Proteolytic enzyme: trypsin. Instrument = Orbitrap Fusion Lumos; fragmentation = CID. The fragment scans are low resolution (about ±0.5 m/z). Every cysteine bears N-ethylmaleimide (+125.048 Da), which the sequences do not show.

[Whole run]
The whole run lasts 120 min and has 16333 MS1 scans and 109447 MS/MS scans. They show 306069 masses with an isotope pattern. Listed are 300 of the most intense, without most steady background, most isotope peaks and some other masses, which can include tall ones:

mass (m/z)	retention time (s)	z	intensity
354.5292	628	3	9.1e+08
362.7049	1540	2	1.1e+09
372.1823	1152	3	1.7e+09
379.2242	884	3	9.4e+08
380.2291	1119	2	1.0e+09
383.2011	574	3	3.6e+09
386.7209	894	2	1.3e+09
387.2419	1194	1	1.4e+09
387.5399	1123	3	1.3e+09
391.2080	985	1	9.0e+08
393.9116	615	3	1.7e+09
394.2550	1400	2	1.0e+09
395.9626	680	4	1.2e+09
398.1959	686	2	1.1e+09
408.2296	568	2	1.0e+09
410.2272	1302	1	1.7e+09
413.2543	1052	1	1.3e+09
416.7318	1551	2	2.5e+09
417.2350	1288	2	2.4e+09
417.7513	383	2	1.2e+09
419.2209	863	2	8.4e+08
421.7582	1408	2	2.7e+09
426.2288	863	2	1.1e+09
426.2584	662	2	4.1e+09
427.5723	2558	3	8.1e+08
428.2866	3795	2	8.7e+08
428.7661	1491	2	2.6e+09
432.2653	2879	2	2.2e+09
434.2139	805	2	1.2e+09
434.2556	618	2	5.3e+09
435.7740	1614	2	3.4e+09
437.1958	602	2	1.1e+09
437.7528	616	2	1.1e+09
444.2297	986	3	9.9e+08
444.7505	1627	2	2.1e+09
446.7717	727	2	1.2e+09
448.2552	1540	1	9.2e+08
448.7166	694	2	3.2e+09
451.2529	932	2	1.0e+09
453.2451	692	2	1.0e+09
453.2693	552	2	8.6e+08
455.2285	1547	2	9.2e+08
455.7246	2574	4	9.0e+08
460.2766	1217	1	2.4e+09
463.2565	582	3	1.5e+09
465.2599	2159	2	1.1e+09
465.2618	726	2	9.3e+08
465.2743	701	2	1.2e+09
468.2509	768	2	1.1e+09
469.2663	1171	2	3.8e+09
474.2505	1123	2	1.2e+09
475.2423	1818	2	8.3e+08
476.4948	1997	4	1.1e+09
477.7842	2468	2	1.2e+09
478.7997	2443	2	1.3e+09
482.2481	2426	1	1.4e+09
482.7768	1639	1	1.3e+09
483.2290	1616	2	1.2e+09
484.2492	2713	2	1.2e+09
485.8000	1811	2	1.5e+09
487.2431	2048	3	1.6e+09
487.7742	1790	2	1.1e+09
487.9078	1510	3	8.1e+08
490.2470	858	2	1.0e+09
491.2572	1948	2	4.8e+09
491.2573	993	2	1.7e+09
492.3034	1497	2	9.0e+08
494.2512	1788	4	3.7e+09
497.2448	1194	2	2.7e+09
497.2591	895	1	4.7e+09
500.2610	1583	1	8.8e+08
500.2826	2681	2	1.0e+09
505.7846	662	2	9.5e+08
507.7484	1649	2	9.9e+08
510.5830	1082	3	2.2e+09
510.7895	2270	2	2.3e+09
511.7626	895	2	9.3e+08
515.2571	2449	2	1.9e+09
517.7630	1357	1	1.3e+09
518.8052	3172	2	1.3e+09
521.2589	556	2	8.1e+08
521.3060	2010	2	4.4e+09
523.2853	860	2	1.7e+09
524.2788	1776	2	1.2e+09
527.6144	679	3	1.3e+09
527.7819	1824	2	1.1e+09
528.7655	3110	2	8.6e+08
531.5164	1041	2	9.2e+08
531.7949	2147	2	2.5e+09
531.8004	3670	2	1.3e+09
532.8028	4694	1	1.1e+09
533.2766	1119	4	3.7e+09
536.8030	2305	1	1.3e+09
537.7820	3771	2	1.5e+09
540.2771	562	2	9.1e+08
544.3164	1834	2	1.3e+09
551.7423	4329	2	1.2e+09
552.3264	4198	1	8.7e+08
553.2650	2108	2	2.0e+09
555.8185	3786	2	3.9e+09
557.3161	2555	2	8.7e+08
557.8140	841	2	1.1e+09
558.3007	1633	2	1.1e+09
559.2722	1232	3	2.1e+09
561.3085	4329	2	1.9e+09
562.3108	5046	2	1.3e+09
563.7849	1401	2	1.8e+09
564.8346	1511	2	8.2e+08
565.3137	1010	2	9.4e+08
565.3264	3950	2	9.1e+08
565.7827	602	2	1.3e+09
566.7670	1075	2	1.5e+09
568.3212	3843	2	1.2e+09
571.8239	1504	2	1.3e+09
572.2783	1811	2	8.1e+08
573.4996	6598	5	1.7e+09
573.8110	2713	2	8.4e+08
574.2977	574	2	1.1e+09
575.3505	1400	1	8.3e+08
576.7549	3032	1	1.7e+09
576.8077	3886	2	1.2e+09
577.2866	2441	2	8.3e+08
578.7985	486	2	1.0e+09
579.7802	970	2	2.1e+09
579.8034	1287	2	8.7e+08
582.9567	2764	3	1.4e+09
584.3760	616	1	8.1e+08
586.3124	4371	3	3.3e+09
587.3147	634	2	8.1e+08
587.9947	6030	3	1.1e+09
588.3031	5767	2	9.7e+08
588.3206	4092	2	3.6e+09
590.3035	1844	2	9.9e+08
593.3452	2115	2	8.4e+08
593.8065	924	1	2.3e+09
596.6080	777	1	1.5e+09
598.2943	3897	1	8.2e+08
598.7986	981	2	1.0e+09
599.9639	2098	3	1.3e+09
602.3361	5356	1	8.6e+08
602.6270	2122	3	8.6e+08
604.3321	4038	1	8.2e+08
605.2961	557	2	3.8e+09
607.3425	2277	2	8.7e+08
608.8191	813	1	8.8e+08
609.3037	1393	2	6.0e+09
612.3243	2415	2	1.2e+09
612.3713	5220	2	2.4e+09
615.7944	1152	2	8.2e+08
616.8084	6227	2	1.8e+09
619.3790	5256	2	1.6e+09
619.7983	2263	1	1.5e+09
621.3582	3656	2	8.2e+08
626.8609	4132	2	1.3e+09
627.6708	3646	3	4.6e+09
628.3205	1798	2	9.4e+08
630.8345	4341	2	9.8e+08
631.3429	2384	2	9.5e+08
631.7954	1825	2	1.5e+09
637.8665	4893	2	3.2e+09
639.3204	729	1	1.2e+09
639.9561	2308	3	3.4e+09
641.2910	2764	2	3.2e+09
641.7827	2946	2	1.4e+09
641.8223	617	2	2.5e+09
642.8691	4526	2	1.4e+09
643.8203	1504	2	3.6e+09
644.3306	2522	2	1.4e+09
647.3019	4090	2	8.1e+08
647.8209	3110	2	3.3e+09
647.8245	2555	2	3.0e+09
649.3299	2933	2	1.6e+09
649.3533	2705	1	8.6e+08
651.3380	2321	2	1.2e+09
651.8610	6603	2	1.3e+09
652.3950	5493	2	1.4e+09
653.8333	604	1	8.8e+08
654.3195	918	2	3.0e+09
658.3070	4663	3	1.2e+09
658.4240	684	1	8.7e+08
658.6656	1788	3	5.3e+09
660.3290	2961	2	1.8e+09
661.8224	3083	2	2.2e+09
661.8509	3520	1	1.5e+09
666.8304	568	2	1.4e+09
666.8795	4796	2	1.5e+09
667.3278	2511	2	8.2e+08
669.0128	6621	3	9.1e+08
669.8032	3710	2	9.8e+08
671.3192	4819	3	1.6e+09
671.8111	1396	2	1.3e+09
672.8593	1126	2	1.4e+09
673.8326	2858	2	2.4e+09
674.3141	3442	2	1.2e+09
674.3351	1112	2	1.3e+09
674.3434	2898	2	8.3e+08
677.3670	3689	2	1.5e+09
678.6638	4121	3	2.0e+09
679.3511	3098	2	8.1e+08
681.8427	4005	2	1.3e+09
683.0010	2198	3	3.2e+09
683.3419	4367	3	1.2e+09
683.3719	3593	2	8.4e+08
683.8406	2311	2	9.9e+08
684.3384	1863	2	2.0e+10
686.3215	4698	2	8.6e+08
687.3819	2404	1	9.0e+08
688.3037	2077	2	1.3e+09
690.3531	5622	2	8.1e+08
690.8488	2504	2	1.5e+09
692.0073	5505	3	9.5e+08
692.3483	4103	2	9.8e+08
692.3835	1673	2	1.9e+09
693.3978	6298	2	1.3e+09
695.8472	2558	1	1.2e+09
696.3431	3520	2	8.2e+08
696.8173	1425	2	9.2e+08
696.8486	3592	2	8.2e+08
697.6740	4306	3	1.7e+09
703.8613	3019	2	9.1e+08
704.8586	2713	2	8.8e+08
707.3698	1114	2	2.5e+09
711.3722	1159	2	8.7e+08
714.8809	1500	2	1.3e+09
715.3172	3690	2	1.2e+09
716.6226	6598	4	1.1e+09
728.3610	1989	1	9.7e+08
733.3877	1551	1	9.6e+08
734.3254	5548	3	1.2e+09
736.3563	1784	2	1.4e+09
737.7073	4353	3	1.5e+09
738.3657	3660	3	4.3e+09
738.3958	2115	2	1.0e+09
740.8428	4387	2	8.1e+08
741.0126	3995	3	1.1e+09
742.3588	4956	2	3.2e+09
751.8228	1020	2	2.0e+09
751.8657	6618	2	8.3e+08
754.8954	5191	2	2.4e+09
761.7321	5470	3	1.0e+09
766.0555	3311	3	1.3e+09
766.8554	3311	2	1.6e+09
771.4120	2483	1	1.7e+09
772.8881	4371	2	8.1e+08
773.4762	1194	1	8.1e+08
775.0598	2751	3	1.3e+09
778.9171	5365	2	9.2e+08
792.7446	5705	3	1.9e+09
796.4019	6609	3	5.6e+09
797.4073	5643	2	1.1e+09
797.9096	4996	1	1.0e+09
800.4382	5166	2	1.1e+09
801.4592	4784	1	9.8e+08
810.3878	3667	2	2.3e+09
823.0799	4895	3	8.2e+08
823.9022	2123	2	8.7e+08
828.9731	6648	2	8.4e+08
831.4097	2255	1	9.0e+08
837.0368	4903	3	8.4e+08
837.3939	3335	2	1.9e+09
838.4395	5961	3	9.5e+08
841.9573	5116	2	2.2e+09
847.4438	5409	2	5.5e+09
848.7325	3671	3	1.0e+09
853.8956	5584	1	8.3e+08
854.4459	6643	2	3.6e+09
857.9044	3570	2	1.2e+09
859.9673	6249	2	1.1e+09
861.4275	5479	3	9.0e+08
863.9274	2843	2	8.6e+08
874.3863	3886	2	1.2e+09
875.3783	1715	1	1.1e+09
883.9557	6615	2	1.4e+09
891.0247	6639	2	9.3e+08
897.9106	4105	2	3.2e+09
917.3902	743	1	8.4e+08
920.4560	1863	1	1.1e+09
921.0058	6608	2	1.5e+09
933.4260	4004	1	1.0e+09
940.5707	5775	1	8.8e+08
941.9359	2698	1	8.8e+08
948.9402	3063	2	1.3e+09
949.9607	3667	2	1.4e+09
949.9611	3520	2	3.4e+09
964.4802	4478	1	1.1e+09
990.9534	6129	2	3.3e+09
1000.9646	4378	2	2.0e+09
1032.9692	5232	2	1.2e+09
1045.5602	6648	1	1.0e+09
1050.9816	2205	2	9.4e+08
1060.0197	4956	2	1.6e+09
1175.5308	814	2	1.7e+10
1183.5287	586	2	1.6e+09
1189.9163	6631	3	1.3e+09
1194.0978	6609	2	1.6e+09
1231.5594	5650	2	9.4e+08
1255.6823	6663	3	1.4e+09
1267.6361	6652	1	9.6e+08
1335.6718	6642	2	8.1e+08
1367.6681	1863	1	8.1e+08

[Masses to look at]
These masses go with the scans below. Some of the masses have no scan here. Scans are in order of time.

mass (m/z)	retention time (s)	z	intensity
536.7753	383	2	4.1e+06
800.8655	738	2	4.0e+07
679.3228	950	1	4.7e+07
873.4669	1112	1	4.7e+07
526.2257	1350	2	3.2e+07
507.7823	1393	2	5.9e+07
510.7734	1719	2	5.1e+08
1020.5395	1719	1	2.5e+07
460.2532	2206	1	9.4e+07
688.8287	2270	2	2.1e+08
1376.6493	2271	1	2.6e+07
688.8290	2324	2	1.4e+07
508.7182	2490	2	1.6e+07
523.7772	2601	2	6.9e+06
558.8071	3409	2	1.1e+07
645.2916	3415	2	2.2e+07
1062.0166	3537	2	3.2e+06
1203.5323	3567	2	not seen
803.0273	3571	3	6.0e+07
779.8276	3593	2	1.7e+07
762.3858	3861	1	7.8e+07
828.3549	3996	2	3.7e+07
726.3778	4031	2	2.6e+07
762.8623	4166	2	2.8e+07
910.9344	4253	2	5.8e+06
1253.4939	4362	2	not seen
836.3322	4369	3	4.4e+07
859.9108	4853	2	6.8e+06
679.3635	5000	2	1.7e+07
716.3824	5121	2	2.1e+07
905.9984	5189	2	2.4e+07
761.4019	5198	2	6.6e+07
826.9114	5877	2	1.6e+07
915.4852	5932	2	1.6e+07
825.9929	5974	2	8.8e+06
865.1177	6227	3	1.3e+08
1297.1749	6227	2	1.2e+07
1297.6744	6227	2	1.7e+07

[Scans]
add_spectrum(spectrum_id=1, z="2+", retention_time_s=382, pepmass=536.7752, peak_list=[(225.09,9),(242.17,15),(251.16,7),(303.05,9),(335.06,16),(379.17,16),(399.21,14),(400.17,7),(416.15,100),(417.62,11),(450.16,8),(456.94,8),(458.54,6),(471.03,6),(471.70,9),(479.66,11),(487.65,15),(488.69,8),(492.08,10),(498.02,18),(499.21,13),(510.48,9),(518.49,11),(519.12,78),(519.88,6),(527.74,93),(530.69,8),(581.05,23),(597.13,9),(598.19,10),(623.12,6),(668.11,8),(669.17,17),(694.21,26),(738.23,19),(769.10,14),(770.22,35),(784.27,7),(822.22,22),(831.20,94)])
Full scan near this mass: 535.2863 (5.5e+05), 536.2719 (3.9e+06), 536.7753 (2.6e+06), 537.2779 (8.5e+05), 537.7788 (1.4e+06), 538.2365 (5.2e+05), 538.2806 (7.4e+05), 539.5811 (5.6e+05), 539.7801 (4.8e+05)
Annotation: 225.09 (b2-NH3); 242.17 (b2); 335.06 (y3); 379.17 (b3); 416.15 (y7^2+); 450.16 (y4); 492.08 (b4); 527.74 (prec-H2O^2+); 581.05 (y5); 623.12 (b5); 694.21 (y6); 738.23 (b6); 822.22 (b7-NH3); 831.20 (y7)
Likeliest peptide: LQHIMDTSK (prob. 85%)

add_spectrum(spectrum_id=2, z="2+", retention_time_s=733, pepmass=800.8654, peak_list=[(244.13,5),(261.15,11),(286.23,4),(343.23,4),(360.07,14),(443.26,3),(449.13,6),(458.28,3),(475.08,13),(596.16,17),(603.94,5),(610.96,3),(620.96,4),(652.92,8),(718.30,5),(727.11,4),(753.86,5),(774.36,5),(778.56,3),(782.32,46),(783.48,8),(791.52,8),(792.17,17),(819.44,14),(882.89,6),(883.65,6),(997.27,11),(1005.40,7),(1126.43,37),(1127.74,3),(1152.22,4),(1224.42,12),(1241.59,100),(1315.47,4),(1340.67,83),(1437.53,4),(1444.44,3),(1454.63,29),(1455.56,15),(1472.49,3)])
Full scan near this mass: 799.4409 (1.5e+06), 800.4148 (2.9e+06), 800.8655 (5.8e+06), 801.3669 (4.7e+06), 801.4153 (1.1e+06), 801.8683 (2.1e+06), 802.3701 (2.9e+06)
Annotation: 244.13 (y2-NH3); 261.15 (y2); 286.23 (b2); 343.23 (y3-NH3); 360.07 (y3); 449.13 (b3); 458.28 (y4-NH3); 475.08 (y4); 596.16 (b4); 652.92 (b5); 718.30 (y6); 782.32 (b6); 783.48 (b6 isotope); 791.52 (prec-H2O^2+); 819.44 (y7); 997.27 (b8); 1005.40 (y9); 1126.43 (b9); 1224.42 (b10-NH3); 1241.59 (b10); 1315.47 (y11); 1340.67 (b11); 1437.53 (b12-NH3); 1444.44 (y12); 1454.63 (b12); 1455.56 (b12 isotope)
Likeliest peptide: REYFGETNEDVNK (prob. 99%)

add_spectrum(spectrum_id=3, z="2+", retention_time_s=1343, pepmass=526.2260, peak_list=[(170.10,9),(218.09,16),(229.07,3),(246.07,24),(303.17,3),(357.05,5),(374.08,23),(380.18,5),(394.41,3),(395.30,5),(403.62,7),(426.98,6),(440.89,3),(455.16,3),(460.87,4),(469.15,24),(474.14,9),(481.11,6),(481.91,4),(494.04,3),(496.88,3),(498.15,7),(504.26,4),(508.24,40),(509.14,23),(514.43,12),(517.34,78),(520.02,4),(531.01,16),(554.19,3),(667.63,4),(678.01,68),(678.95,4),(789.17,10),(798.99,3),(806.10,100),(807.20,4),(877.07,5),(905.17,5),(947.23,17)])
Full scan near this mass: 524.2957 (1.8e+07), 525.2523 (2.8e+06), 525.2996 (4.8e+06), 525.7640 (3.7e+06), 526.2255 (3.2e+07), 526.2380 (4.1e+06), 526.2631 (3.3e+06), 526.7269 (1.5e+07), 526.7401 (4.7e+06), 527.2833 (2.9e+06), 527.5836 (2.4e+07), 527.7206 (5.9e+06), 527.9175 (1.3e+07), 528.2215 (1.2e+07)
Annotation: 218.09 (a2); 246.07 (b2); 303.17 (y2); 357.05 (b3-NH3); 374.08 (b3); 403.62 (y5^2+); 469.15 (y6^2+); 517.34 (prec-H2O^2+); 531.01 (y3); 678.01 (y4); 678.95 (y4 isotope); 789.17 (y5-NH3); 806.10 (y5); 807.20 (y5 isotope); 877.07 (b6)
Likeliest peptide: NMQFCQR (prob. 99%)

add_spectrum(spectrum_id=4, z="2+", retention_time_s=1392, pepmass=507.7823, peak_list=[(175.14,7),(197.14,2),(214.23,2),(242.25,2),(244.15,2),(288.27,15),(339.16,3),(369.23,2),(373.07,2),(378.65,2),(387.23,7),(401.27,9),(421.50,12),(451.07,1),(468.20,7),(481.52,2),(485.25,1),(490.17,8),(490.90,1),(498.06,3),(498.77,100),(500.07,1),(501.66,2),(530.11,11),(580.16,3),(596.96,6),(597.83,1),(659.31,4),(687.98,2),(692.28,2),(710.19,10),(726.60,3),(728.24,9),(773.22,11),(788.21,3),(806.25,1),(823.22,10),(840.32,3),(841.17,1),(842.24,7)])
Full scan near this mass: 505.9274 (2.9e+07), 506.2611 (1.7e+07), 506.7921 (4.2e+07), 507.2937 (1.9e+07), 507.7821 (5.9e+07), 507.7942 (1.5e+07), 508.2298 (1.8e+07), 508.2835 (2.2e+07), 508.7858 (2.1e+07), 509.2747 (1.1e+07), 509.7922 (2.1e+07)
Annotation: 175.14 (y1); 214.23 (a2); 242.25 (b2); 288.27 (y2); 339.16 (b3-NH3); 387.23 (y6^2+); 401.27 (y3); 468.20 (b4-NH3); 485.25 (b4); 498.77 (prec-H2O^2+); 530.11 (y4); 659.31 (y5); 710.19 (b6-NH3); 773.22 (y6); 823.22 (b7-NH3); 840.32 (b7); 841.17 (b7 isotope)
Likeliest peptide: QINEEIIR (prob. 99%)

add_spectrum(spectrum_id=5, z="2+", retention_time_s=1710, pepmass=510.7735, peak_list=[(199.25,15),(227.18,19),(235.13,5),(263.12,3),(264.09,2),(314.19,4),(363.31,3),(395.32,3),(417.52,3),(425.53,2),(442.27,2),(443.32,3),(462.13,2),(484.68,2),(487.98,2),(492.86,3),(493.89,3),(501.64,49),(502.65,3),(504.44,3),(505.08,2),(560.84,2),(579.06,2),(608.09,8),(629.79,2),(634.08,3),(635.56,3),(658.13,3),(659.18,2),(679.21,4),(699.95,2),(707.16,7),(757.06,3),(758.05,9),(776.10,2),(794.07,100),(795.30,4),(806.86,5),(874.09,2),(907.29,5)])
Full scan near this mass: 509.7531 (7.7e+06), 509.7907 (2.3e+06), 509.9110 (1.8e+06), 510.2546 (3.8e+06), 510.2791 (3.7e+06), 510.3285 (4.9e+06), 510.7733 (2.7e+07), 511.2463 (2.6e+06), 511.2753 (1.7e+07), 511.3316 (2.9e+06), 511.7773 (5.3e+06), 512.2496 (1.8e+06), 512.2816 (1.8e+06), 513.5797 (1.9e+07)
Annotation: 199.25 (a2); 227.18 (b2); 314.19 (b3); 501.64 (prec-H2O^2+); 608.09 (y5); 658.13 (b6); 707.16 (y6); 776.10 (y7-H2O); 794.07 (y7); 907.29 (y8)
Likeliest peptide: ILSVNMTDK (prob. 99%)

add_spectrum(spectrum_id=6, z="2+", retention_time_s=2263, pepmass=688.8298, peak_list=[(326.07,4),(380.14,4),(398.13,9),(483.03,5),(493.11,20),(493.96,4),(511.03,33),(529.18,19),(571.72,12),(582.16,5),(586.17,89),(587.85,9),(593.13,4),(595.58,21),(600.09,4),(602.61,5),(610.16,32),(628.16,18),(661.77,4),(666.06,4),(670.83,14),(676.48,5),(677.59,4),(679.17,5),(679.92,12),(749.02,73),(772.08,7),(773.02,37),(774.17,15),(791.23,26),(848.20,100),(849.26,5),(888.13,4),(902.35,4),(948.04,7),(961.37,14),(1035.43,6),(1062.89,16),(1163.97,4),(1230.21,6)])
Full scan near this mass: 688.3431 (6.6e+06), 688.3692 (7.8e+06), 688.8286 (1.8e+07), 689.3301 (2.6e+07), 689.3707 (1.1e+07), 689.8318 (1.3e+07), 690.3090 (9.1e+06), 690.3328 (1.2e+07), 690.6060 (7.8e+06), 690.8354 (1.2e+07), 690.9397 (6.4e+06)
Annotation: 398.13 (b4-H2O); 511.03 (b5-H2O); 529.18 (b5); 586.17 (y4); 595.58 (y9^2+); 610.16 (b6-H2O); 628.16 (b6); 679.92 (prec-H2O^2+); 749.02 (y5); 791.23 (b7); 848.20 (y6); 849.26 (y6 isotope); 888.13 (b8); 961.37 (y7)
Likeliest peptide: EGQTIVYPCNK (prob. 99%)

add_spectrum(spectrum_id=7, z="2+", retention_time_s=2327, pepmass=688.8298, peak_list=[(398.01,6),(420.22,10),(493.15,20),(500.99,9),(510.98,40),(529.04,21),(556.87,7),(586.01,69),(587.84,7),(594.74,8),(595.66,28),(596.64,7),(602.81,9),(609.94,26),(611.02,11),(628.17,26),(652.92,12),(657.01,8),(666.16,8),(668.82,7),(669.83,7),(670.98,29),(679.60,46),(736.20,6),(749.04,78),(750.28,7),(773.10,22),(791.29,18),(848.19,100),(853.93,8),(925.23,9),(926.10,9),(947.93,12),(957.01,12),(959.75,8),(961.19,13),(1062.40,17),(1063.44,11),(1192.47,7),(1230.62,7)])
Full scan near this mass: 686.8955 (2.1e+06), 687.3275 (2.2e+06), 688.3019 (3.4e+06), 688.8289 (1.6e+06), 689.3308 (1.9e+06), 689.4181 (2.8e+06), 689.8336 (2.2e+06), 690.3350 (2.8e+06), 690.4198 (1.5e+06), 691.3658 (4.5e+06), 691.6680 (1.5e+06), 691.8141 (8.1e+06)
The same precursor as scan 6. Shared peaks include that scan's b5, b6, b7, y4, y5, y6, y7 and y9^2+.
Annotation: 398.01 (b4-H2O); 510.98 (b5-H2O); 529.04 (b5); 586.01 (y4); 595.66 (y9^2+); 628.17 (b6); 679.60 (prec-H2O^2+); 749.04 (y5); 773.10 (b7-H2O); 791.29 (b7); 848.19 (y6); 961.19 (y7); 1062.40 (y8); 1063.44 (y8 isotope)
Likeliest peptide: EGQTIVYPCNK (prob. 99%)

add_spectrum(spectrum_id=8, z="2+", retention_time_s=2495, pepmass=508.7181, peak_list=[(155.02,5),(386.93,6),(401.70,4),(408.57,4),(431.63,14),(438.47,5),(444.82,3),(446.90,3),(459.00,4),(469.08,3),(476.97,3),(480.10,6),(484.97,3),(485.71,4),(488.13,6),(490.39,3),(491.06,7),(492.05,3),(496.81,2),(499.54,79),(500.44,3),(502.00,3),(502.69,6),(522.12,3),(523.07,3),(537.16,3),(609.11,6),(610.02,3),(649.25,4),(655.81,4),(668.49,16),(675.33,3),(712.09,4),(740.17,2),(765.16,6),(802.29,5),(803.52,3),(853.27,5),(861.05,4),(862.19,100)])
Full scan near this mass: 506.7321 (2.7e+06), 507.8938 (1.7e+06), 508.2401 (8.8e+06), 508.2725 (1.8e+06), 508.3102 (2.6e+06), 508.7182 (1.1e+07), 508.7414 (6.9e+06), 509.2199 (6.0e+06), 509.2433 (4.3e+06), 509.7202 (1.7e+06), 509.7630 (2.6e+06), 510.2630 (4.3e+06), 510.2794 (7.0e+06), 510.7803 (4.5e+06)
Annotation: 155.02 (b2); 431.63 (y6^2+); 480.10 (b4); 499.54 (prec-H2O^2+); 537.16 (y4); 765.16 (y5); 862.19 (y6)
Likeliest peptide: GPPCYFAH (prob. 95%)

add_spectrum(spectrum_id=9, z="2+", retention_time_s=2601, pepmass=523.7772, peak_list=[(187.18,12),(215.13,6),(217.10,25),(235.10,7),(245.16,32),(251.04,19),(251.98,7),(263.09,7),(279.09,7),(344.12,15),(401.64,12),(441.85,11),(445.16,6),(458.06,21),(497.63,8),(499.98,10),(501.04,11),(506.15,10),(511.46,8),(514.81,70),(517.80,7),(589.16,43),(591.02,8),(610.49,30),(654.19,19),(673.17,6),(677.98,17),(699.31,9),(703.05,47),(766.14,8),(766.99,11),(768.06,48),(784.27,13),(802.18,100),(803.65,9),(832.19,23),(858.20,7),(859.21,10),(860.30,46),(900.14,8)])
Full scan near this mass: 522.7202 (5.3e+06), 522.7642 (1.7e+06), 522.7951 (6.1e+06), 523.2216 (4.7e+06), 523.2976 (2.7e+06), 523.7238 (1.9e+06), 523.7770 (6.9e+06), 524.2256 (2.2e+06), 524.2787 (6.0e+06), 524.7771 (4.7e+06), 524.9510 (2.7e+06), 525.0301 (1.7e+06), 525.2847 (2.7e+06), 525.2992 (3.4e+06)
Annotation: 217.10 (a2); 245.16 (b2); 344.12 (b3); 401.64 (y7^2+); 458.06 (b4); 514.81 (prec-H2O^2+); 589.16 (y5); 654.19 (b6); 703.05 (y6); 784.27 (y7-H2O); 802.18 (y7)
Likeliest peptide: MIVNPVSMR (prob. 70%)

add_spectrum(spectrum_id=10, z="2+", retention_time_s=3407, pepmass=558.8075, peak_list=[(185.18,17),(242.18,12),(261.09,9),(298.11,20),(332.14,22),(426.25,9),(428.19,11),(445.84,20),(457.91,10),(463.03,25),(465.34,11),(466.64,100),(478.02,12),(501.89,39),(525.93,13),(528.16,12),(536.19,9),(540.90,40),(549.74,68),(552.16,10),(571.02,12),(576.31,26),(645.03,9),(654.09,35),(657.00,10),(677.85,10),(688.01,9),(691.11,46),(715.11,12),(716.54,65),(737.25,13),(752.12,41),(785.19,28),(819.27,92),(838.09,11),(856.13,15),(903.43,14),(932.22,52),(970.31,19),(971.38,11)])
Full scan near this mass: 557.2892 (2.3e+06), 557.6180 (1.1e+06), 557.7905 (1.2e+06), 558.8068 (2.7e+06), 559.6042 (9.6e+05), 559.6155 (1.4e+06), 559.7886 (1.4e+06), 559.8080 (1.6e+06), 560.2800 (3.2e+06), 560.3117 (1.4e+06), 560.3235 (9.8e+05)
Annotation: 185.18 (b2); 261.09 (y2); 298.11 (b3); 332.14 (y3); 426.25 (b4); 463.03 (y4); 466.64 (y8^2+); 540.90 (b5); 549.74 (prec-H2O^2+); 576.31 (y5); 654.09 (b6); 691.11 (y6); 785.19 (b7); 819.27 (y7); 856.13 (b8); 932.22 (y8); 970.31 (b9); 971.38 (b9 isotope)
Likeliest peptide: ALIQDIMANK (prob. 99%)

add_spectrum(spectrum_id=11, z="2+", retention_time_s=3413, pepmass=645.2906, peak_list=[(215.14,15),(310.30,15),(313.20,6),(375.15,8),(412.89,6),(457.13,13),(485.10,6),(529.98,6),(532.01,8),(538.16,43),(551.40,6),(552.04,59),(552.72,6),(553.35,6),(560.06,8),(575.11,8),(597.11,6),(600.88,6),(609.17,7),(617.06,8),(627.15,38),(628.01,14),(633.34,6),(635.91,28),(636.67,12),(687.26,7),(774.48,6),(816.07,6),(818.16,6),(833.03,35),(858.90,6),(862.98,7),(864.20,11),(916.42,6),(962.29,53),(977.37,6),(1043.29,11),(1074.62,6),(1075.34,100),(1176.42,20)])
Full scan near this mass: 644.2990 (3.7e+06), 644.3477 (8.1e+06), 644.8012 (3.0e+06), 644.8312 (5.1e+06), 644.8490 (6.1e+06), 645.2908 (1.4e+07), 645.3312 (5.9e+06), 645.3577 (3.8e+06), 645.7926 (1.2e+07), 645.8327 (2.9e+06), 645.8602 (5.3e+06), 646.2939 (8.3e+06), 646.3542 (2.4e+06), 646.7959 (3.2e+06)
Annotation: 215.14 (b2); 310.30 (b3-H2O); 375.15 (y2); 457.13 (b4); 538.16 (y7^2+); 635.91 (prec-H2O^2+); 962.29 (y6); 1075.34 (y7); 1176.42 (y8)
Likeliest peptide: ITLECTECK (prob. 99%)

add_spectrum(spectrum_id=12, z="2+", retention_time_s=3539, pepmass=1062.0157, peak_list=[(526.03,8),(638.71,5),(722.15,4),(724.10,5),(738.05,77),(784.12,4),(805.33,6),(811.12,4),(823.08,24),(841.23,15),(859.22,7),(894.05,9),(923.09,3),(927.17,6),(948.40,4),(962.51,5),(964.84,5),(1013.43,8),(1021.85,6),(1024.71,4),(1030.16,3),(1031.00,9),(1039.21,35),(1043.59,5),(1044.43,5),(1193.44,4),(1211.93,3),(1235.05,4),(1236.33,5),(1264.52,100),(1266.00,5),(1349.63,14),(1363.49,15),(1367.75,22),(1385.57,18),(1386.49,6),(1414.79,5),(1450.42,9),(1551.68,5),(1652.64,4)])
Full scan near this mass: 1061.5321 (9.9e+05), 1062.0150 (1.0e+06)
Annotation: 738.05 (y6); 841.23 (b10-H2O); 859.22 (b10); 894.05 (y8); 1264.52 (y12); 1363.49 (y13); 1385.57 (b16); 1386.49 (b16 isotope); 1450.42 (y14); 1652.64 (y16)
Likeliest peptide: AGSAALTTSVPDSAGVPSDYTR (prob. 90%)

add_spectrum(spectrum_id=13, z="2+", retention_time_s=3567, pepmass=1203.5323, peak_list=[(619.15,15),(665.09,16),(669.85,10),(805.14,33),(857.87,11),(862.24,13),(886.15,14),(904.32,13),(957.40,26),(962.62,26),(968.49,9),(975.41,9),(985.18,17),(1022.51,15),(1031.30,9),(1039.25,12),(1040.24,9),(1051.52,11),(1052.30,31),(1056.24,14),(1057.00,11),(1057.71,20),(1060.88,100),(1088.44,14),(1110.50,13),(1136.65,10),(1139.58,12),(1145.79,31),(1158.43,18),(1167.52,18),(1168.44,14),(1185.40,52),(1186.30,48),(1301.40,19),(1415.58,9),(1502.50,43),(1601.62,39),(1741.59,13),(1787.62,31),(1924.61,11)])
Annotation: 619.15 (b6); 665.09 (y6); 805.14 (b7); 886.15 (b8-H2O); 904.32 (b8); 957.40 (y8); 1060.88 (y19^2+); 1088.44 (b10-NH3); 1110.50 (y20^2+); 1145.79 (y21^2+); 1301.40 (y12); 1415.58 (y13); 1502.50 (y14); 1601.62 (y15); 1741.59 (b16); 1787.62 (y16); 1924.61 (y17)
Likeliest peptide: DAVPVHWVSNGGTEYEMQDGSK (prob. 99%)

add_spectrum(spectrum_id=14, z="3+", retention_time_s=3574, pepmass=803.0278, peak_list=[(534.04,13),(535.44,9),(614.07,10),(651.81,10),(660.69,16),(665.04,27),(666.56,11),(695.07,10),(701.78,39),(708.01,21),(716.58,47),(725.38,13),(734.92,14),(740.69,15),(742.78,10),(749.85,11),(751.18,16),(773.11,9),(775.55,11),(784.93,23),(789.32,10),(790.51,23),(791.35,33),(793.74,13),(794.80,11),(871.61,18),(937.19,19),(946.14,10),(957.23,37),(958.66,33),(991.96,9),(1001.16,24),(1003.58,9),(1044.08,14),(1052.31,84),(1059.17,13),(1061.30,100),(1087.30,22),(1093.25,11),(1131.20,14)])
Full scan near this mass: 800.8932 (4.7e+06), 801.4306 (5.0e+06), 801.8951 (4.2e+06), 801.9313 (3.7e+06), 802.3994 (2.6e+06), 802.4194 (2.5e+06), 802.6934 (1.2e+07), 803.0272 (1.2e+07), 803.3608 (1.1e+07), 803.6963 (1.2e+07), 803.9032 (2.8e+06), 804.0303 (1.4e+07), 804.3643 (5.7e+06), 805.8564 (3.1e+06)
Annotation: 534.04 (y5); 660.69 (b13^2+); 665.04 (y6); 725.38 (b14^2+); 740.69 (y20^3+); 871.61 (b16^2+); 937.19 (b17^2+); 957.23 (y8); 991.96 (b18-H2O^2+); 1001.16 (b18^2+); 1061.30 (y19^2+); 1087.30 (b10-H2O or b20^2+)
Likeliest peptide: DAVPVHWVSNGGTEYEMQDGSK via the M+1 peak (prob. 90%)

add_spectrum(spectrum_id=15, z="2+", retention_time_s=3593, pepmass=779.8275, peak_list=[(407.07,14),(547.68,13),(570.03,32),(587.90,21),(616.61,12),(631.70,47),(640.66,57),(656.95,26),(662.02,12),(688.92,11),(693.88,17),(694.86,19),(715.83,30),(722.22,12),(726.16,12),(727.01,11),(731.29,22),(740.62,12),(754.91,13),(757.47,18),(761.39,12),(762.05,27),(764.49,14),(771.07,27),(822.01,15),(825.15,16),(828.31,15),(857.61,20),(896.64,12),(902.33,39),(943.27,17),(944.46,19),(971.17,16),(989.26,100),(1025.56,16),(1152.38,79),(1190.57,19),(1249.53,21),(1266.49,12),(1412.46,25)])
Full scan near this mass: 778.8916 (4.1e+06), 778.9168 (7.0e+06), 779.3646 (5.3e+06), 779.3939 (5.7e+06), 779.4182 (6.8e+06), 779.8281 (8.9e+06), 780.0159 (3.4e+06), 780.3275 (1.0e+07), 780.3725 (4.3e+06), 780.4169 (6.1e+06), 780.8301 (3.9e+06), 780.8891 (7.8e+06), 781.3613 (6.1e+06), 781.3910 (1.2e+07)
Annotation: 407.07 (b3); 570.03 (b4); 587.90 (y4); 631.70 (y9-H2O^2+); 640.66 (y9^2+); 656.95 (b5); 715.83 (y5); 722.22 (y10^2+); 825.15 (b6-H2O); 902.33 (y6); 943.27 (a7); 971.17 (b7); 989.26 (y7); 1152.38 (y8); 1249.53 (b9); 1412.46 (b10)
Likeliest peptide: DYQYSWQDYYK (prob. 99%)

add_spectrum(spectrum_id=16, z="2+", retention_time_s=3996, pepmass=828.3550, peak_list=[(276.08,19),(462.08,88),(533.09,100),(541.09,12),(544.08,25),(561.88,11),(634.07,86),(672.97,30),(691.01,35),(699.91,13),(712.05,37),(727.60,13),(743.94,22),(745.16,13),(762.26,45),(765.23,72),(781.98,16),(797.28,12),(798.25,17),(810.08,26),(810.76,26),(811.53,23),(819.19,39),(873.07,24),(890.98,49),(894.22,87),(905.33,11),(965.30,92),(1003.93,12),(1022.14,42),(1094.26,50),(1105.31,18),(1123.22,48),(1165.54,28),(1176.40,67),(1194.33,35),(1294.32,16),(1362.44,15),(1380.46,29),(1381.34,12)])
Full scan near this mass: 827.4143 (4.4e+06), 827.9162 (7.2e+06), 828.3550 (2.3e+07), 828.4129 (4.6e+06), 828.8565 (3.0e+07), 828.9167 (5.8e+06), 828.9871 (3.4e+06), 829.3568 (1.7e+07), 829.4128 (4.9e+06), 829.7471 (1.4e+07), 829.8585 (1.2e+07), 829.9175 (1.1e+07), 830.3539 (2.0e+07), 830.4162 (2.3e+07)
Annotation: 276.08 (y2); 462.08 (y3); 533.09 (y4); 544.08 (b5-H2O); 561.88 (b5); 634.07 (y5); 672.97 (b6-H2O); 691.01 (b6); 712.05 (y12^2+); 743.94 (b7-H2O); 762.26 (b7); 765.23 (y6); 819.19 (prec-H2O^2+); 873.07 (b8-H2O); 890.98 (b8); 894.22 (y7); 965.30 (y8); 1022.14 (b9); 1094.26 (y9); 1105.31 (b10-H2O); 1123.22 (b10); 1165.54 (y10); 1194.33 (b11); 1294.32 (y11); 1362.44 (b12-H2O); 1380.46 (b12); 1381.34 (b12 isotope)
Likeliest peptide: TMEEAEAEMTAWTR (prob. 99%)

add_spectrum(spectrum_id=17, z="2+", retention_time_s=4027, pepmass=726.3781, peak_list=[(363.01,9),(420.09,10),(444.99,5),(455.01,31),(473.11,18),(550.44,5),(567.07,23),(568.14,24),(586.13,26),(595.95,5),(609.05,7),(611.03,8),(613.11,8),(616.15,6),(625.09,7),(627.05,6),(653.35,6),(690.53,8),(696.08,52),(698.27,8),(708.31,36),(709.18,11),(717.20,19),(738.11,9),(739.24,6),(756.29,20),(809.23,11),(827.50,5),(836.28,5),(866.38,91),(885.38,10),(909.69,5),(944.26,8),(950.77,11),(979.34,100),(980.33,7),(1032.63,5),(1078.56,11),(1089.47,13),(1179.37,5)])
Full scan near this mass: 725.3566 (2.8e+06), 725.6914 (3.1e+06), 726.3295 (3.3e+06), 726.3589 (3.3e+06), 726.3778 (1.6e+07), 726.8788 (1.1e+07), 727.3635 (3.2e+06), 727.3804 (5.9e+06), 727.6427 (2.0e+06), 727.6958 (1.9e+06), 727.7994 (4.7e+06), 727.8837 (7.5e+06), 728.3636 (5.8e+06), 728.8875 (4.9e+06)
Annotation: 363.01 (y3); 420.09 (y4); 444.99 (a5); 455.01 (b5-H2O); 473.11 (b5); 567.07 (y5); 568.14 (b6-H2O); 586.13 (b6); 625.09 (b7-H2O); 696.08 (y6); 717.20 (prec-H2O^2+); 756.29 (b8); 809.23 (y7); 866.38 (y8); 885.38 (b9); 979.34 (y9); 980.33 (y9 isotope); 1032.63 (b10); 1078.56 (y10); 1089.47 (b11); 1179.37 (y11)
Likeliest peptide: SGQTVLGIEFGSTR (prob. 99%)

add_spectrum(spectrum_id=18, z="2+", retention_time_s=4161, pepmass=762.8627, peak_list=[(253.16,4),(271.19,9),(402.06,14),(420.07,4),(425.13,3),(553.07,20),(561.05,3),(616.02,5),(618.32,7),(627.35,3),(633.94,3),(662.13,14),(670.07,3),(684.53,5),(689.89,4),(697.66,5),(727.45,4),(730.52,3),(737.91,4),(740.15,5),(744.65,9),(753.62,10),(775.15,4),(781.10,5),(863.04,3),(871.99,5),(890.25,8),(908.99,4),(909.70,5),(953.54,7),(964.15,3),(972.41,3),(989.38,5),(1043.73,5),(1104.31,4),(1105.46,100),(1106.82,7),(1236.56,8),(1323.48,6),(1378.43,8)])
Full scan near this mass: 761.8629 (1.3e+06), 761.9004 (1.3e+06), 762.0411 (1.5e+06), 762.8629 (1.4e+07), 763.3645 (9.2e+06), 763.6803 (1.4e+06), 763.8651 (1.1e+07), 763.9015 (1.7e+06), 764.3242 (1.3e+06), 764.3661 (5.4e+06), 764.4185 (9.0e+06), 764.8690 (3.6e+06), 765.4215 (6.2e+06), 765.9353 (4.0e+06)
Annotation: 271.19 (b3-H2O); 402.06 (b4-H2O); 420.07 (b4); 425.13 (y3); 553.07 (y4); 616.02 (b6); 662.13 (y11^2+); 753.62 (prec-H2O^2+); 781.10 (y6); 972.41 (b9); 1105.46 (y9); 1236.56 (y10); 1323.48 (y11); 1378.43 (b12)
Likeliest peptide: NSSMPVQDIQMFK (prob. 99%)

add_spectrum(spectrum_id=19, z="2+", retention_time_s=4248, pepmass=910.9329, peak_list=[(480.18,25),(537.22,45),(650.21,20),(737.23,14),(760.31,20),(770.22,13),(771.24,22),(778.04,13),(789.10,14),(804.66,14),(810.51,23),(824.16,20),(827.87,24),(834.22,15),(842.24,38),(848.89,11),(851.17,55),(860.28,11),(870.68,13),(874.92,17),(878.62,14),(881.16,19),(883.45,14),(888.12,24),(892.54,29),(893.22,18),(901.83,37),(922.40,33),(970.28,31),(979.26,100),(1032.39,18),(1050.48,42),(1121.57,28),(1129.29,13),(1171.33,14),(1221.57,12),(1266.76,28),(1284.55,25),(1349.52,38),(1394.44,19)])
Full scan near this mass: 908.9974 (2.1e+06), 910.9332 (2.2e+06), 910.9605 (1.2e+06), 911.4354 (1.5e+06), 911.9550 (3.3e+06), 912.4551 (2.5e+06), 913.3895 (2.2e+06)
Annotation: 480.18 (y4); 537.22 (y5); 650.21 (y6); 737.23 (y7); 771.24 (b7); 842.24 (b8); 851.17 (y8); 901.83 (prec-H2O^2+); 922.40 (y9); 970.28 (b10); 979.26 (y10); 1032.39 (y11-H2O); 1050.48 (y11); 1121.57 (y12); 1171.33 (b12); 1284.55 (b13); 1349.52 (y13)
Likeliest peptide: AEVTACAAGANSIGSAFR (prob. 99%)

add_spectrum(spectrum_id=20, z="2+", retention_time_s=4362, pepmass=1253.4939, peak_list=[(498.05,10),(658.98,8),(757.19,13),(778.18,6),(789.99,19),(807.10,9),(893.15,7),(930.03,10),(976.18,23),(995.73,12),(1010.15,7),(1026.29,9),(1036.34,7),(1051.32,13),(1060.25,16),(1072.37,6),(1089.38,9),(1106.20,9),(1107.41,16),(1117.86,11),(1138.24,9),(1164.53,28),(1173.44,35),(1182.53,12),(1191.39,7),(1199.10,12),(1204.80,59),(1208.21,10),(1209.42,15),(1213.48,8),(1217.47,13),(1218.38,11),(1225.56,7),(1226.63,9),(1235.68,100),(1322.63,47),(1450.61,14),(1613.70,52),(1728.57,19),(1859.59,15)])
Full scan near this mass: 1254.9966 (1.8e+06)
Annotation: 498.05 (b5-H2O); 658.98 (y5); 778.18 (b7); 789.99 (y6); 893.15 (b8); 976.18 (y8); 995.73 (y17^2+); 1051.32 (y18-H2O^2+); 1060.25 (y18^2+); 1089.38 (y9-H2O); 1107.41 (y9); 1117.86 (y19^2+); 1164.53 (y10); 1213.48 (a11); 1322.63 (y12); 1450.61 (y13); 1613.70 (y14); 1728.57 (y15); 1859.59 (y16)
Likeliest peptide: EAADEMMDYQGTGMSVMEMSHR (prob. 99%)

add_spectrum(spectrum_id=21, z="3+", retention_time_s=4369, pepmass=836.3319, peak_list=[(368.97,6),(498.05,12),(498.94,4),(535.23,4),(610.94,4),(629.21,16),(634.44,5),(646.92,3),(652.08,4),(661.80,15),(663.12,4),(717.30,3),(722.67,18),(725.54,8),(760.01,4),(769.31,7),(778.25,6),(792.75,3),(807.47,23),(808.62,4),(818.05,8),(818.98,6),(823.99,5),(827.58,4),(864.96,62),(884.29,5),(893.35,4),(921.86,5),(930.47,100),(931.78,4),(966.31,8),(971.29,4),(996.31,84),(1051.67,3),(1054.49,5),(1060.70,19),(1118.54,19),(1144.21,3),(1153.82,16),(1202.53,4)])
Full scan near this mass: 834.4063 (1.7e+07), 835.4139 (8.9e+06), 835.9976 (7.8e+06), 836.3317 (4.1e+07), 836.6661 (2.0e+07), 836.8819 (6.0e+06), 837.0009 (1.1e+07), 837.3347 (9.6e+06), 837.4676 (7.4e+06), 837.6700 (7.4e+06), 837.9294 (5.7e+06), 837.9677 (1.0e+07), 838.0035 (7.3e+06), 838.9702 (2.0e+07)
Annotation: 498.05 (b5-H2O); 498.94 (b5-H2O isotope); 629.21 (b6-H2O); 661.80 (y12^2+); 725.54 (y13^2+); 778.25 (b7); 807.47 (y14^2+); 864.96 (y15^2+); 893.35 (b8); 930.47 (y16^2+); 996.31 (y17^2+); 1054.49 (b19^2+); 1060.70 (y18^2+); 1153.82 (y20^2+)
Likeliest peptide: EAADEMMDYQGTGMSVMEMSHR via the M+1 peak (prob. 90%)

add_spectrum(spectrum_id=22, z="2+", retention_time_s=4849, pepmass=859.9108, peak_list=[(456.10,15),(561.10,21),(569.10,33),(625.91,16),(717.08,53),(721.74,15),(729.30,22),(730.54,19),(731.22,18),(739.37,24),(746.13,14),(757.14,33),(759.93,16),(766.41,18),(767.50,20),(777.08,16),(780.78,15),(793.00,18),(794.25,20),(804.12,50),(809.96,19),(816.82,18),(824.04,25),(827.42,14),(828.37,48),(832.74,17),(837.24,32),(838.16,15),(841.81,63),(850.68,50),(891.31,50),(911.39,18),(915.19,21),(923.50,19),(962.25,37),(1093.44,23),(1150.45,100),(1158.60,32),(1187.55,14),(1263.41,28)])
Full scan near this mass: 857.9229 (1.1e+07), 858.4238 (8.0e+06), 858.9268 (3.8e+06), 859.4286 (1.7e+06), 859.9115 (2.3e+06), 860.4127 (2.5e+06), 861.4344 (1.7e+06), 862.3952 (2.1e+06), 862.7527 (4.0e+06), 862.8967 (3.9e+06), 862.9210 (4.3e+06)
Annotation: 456.10 (b5); 561.10 (y5); 569.10 (b6); 717.08 (y7); 729.30 (a8 or y15-H2O^2+); 739.37 (b8-H2O); 757.14 (b8); 804.12 (y8); 828.37 (b9); 850.68 (prec-H2O^2+); 891.31 (y9); 915.19 (b10); 962.25 (y10); 1093.44 (y11); 1150.45 (y12); 1158.60 (b13); 1263.41 (y13)
Likeliest peptide: AGDVLIGMASSGVHSNGF (prob. 99%)

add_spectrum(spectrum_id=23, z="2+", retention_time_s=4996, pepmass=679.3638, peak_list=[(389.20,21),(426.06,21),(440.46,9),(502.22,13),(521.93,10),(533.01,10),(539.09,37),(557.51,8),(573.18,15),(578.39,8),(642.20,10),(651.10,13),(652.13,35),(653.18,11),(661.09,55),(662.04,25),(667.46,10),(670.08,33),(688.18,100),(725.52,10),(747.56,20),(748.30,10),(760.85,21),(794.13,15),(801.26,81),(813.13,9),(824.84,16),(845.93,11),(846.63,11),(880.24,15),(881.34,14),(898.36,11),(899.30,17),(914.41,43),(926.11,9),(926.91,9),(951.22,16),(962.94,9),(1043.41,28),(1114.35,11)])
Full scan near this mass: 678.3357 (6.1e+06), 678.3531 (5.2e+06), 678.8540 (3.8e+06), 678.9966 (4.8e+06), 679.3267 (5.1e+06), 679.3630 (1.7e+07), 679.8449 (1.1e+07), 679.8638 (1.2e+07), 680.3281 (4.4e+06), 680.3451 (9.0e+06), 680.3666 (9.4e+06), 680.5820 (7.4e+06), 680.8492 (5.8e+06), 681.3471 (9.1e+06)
Annotation: 389.20 (y3); 426.06 (b4-H2O); 502.22 (y4); 539.09 (b5-H2O); 573.18 (y5); 642.20 (a6); 652.13 (b6-H2O); 688.18 (y6); 801.26 (y7); 914.41 (y8); 951.22 (b9-H2O); 1043.41 (y9); 1114.35 (y10)
Likeliest peptide: ENAELIDALIEK (prob. 99%)

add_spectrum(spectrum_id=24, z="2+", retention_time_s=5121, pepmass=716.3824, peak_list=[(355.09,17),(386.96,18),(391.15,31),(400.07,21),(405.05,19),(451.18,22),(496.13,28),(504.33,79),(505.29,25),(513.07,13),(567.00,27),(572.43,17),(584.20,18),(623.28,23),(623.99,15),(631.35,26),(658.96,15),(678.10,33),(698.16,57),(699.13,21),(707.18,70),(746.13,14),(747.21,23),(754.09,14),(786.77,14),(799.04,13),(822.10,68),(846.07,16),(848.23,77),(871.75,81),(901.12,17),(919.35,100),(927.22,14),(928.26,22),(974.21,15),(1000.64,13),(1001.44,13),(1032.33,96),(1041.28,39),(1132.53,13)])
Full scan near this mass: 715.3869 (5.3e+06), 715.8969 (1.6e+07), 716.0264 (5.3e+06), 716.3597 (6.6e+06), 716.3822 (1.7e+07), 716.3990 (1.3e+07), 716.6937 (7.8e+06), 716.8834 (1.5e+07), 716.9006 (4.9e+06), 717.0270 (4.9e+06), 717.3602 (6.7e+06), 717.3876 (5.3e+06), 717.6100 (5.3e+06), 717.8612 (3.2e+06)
Annotation: 400.07 (b4); 451.18 (y3); 496.13 (b5-NH3); 513.07 (b5); 567.00 (b6-NH3); 584.20 (b6); 623.28 (b7-H2O); 678.10 (y5); 707.18 (prec-H2O^2+); 754.09 (b8); 848.23 (y7); 919.35 (y8); 1032.33 (y9)
Likeliest peptide: QDGVIAGLQVFER (prob. 90%)

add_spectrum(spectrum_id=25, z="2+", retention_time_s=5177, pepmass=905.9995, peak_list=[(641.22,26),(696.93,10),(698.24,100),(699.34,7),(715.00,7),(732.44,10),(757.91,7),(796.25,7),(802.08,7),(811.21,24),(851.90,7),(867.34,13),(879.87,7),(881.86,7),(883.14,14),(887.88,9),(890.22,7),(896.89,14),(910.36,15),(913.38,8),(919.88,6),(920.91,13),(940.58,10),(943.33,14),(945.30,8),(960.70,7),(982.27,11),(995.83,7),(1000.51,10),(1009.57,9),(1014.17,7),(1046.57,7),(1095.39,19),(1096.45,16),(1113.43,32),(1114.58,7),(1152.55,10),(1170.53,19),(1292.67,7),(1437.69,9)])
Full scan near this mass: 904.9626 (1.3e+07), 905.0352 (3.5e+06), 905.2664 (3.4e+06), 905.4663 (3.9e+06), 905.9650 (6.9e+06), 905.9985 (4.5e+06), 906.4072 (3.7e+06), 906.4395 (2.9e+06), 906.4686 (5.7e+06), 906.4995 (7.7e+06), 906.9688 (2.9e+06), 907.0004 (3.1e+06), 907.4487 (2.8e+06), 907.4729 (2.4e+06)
Annotation: 641.22 (y6); 698.24 (y7); 699.34 (y7 isotope); 715.00 (b7); 802.08 (b8); 811.21 (y8); 883.14 (b9-H2O); 896.89 (prec-H2O^2+); 910.36 (y9); 982.27 (b10-H2O); 1000.51 (b10); 1009.57 (y10); 1095.39 (b11-H2O); 1113.43 (b11); 1114.58 (b11 isotope); 1152.55 (b12-H2O); 1170.53 (b12); 1292.67 (y13-H2O); 1437.69 (b15)
Likeliest peptide: EAQATDVSVVLGPAVNIK (prob. 90%)

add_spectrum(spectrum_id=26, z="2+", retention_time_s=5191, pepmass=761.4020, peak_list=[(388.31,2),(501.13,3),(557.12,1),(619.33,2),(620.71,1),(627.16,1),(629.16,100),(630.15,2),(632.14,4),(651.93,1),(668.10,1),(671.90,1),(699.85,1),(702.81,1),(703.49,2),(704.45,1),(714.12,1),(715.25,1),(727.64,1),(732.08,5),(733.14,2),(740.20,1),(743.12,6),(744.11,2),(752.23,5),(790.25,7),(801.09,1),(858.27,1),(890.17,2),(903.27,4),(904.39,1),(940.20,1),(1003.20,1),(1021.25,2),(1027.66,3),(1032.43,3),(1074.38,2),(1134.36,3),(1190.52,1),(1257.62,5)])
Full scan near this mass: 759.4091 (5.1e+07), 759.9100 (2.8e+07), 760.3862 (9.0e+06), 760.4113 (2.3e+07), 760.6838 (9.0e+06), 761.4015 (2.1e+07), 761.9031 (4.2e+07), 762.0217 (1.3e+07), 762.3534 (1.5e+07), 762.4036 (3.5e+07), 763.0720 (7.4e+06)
Annotation: 501.13 (y4); 619.33 (b5); 629.16 (y11^2+); 632.14 (y5); 732.08 (b6); 733.14 (b6 isotope); 752.23 (prec-H2O^2+); 790.25 (y7); 903.27 (y8); 904.39 (y8 isotope); 1032.43 (y9); 1134.36 (b10); 1257.62 (y11)
Likeliest peptide: YTPQEISAMILQK (prob. 99%)

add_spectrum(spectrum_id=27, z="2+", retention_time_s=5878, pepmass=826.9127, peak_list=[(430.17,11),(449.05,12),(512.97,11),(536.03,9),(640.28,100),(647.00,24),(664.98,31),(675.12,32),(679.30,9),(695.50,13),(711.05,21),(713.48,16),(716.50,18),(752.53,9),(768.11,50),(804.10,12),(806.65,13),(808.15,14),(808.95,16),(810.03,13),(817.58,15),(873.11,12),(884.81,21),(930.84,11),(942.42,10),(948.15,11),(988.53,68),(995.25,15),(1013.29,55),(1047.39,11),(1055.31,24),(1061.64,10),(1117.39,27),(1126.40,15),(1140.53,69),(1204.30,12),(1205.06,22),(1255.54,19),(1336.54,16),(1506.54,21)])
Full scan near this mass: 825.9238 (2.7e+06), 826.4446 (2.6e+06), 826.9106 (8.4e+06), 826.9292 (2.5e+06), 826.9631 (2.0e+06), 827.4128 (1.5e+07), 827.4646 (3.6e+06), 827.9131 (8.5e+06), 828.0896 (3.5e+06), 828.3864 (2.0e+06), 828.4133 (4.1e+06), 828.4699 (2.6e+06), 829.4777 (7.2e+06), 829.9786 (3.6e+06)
Annotation: 430.17 (y4); 449.05 (b4); 536.03 (b5); 640.28 (y6); 647.00 (b6-H2O); 664.98 (b6); 768.11 (y8); 817.58 (prec-H2O^2+); 942.42 (b9); 988.53 (y10); 995.25 (b10-H2O); 1013.29 (b10); 1117.39 (y11); 1204.30 (y12); 1336.54 (b13); 1506.54 (b15)
Likeliest peptide: DFDASEYGGAPLLGLK (prob. 99%)

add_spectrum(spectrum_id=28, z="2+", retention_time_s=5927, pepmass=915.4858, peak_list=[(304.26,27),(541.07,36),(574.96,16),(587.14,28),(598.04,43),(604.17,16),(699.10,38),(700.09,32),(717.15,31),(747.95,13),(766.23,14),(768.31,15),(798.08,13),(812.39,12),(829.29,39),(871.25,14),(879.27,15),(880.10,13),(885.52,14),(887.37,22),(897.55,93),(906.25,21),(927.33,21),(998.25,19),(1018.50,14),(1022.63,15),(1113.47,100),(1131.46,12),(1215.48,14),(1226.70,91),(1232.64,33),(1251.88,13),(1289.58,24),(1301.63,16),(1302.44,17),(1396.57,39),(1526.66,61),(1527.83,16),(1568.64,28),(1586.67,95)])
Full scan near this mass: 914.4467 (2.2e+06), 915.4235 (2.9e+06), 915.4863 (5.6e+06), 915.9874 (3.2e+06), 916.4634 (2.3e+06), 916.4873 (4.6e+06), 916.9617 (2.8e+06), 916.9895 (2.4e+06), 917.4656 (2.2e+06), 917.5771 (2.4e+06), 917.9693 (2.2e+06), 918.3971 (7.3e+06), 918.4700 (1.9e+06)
Annotation: 541.07 (y5); 587.14 (b6-NH3); 598.04 (y6); 604.17 (b6); 699.10 (y7); 717.15 (b7); 812.39 (y8); 887.37 (y17^2+); 906.25 (prec-H2O^2+); 927.33 (y9); 998.25 (y10); 1018.50 (b10); 1113.47 (y11); 1131.46 (b11); 1215.48 (b12-NH3); 1226.70 (y12); 1232.64 (b12); 1289.58 (b13); 1396.57 (y14); 1568.64 (b16-H2O); 1586.67 (b16)
Likeliest peptide: GYNVGILDADITGPSIPK (prob. 99%)

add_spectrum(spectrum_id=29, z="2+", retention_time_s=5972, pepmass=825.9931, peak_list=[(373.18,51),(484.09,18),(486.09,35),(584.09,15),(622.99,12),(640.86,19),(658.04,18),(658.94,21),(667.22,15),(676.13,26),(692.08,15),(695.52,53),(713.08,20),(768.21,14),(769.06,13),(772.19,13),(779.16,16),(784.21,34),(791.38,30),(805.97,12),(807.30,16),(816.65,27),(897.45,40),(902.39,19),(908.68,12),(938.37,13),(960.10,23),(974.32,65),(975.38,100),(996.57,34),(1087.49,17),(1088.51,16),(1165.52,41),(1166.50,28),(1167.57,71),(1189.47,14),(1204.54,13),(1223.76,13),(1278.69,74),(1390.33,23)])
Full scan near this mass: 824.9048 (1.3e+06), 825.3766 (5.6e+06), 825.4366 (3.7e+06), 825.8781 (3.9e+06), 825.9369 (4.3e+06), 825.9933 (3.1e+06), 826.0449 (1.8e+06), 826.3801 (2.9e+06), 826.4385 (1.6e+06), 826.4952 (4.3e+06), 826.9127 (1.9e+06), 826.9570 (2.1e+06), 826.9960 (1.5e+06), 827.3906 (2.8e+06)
Annotation: 373.18 (y3); 486.09 (y4); 713.08 (y6); 784.21 (y7); 816.65 (prec-H2O^2+); 897.45 (y8); 938.37 (b9); 996.57 (y9); 1165.52 (b11); 1166.50 (b11 isotope); 1223.76 (y11); 1278.69 (b12)
Likeliest peptide: VTVQNLVIAQVLPEK (prob. 95%)

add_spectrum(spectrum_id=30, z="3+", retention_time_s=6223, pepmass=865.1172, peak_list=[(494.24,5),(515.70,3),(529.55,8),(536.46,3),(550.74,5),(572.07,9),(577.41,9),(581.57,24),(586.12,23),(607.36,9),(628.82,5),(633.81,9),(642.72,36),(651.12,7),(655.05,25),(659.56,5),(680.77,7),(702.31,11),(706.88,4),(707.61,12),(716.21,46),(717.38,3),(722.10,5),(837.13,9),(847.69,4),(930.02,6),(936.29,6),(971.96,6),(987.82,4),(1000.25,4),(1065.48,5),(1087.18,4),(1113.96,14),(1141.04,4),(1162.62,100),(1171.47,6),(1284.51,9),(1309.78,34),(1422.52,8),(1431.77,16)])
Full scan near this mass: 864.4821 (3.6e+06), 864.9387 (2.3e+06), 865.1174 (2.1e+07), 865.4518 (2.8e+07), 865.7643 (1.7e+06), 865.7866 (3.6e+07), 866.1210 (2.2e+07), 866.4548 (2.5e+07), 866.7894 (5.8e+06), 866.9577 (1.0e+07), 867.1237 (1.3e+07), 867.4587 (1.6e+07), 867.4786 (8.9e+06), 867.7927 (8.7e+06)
Annotation: 529.55 (b12^2+); 577.41 (b13-H2O^2+); 581.57 (y11^2+); 586.12 (b13^2+); 633.81 (b14-H2O^2+); 642.72 (b14^2+); 651.12 (y6); 655.05 (y12^2+); 707.61 (b15-H2O^2+ or b15-NH3^2+); 716.21 (b15^2+); 722.10 (y7); 837.13 (y8); 936.29 (b19^2+); 971.96 (b20^2+); 1000.25 (b21^2+); 1065.48 (y10); 1113.96 (b23^2+); 1141.04 (y22^2+); 1162.62 (y11); 1171.47 (b13); 1284.51 (b14); 1309.78 (y12); 1422.52 (y13); 1431.77 (b15)
Likeliest peptide: APGSPVAGHANVLIFPDLDAGNIGYK (prob. 90%)

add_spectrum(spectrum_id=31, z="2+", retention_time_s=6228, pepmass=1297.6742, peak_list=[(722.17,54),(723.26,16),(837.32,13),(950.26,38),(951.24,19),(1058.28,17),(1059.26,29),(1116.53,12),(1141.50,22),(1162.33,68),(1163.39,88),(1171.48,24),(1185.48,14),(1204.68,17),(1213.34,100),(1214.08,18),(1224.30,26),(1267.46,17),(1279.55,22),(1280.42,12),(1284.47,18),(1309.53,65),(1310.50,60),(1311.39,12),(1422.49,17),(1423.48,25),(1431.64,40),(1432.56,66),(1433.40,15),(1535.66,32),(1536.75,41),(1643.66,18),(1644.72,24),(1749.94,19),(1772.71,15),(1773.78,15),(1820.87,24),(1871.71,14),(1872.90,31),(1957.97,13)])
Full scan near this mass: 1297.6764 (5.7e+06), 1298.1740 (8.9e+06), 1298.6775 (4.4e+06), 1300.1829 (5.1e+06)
Relative to scan 30, the neutral mass is about 1.00 Da heavier. Recurring here: that scan's b13, b14, b15 and y22^2+.
Annotation: 1058.28 (b12); 1141.50 (y22^2+); 1163.39 (y11); 1171.48 (b13); 1185.48 (y23^2+); 1204.68 (y24-H2O^2+); 1213.34 (y24^2+); 1267.46 (b14-NH3); 1284.47 (b14); 1423.48 (y13); 1431.64 (b15); 1536.75 (y14); 1643.66 (b17); 1749.94 (y16); 1820.87 (y17); 1871.71 (b19); 1957.97 (y18)
Likeliest peptide: APGSPVAGHANVLIFPDLDAGN[Deamidated]IGYK (prob. 55%) / APGSPVAGHANVLIFPDLDAGNIGYK via the M+1 peak (prob. 30%)

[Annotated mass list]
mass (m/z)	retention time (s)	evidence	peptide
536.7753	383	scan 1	LQHIMDTSK
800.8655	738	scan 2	REYFGETNEDVNK
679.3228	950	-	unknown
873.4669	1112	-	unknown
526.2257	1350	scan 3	NMQFCQR
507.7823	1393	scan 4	QINEEIIR
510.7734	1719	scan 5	ILSVNMTDK
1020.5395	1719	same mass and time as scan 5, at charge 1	ILSVNMTDK
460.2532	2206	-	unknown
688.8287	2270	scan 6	EGQTIVYPCNK
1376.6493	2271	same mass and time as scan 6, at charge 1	EGQTIVYPCNK
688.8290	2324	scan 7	EGQTIVYPCNK
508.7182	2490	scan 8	GPPCYFAH
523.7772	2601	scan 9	MIVNPVSMR (uncertain)
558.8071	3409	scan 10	ALIQDIMANK
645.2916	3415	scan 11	ITLECTECK
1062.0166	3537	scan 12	AGSAALTTSVPDSAGVPSDYTR
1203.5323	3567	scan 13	DAVPVHWVSNGGTEYEMQDGSK
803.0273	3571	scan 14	DAVPVHWVSNGGTEYEMQDGSK via the M+1 peak
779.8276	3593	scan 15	DYQYSWQDYYK
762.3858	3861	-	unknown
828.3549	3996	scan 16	TMEEAEAEMTAWTR
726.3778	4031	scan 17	SGQTVLGIEFGSTR
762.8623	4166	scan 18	NSSMPVQDIQMFK
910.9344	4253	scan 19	AEVTACAAGANSIGSAFR
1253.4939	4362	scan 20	EAADEMMDYQGTGMSVMEMSHR
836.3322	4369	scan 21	EAADEMMDYQGTGMSVMEMSHR via the M+1 peak
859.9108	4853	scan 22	AGDVLIGMASSGVHSNGF
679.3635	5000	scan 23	ENAELIDALIEK
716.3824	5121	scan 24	QDGVIAGLQVFER
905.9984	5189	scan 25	EAQATDVSVVLGPAVNIK
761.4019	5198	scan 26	YTPQEISAMILQK
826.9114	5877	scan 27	DFDASEYGGAPLLGLK
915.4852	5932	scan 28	GYNVGILDADITGPSIPK
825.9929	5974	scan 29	VTVQNLVIAQVLPEK
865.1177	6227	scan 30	APGSPVAGHANVLIFPDLDAGNIGYK
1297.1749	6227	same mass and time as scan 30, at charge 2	APGSPVAGHANVLIFPDLDAGNIGYK
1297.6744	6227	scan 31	APGSPVAGHANVLIFPDLDAGN[Deamidated]IGYK (uncertain)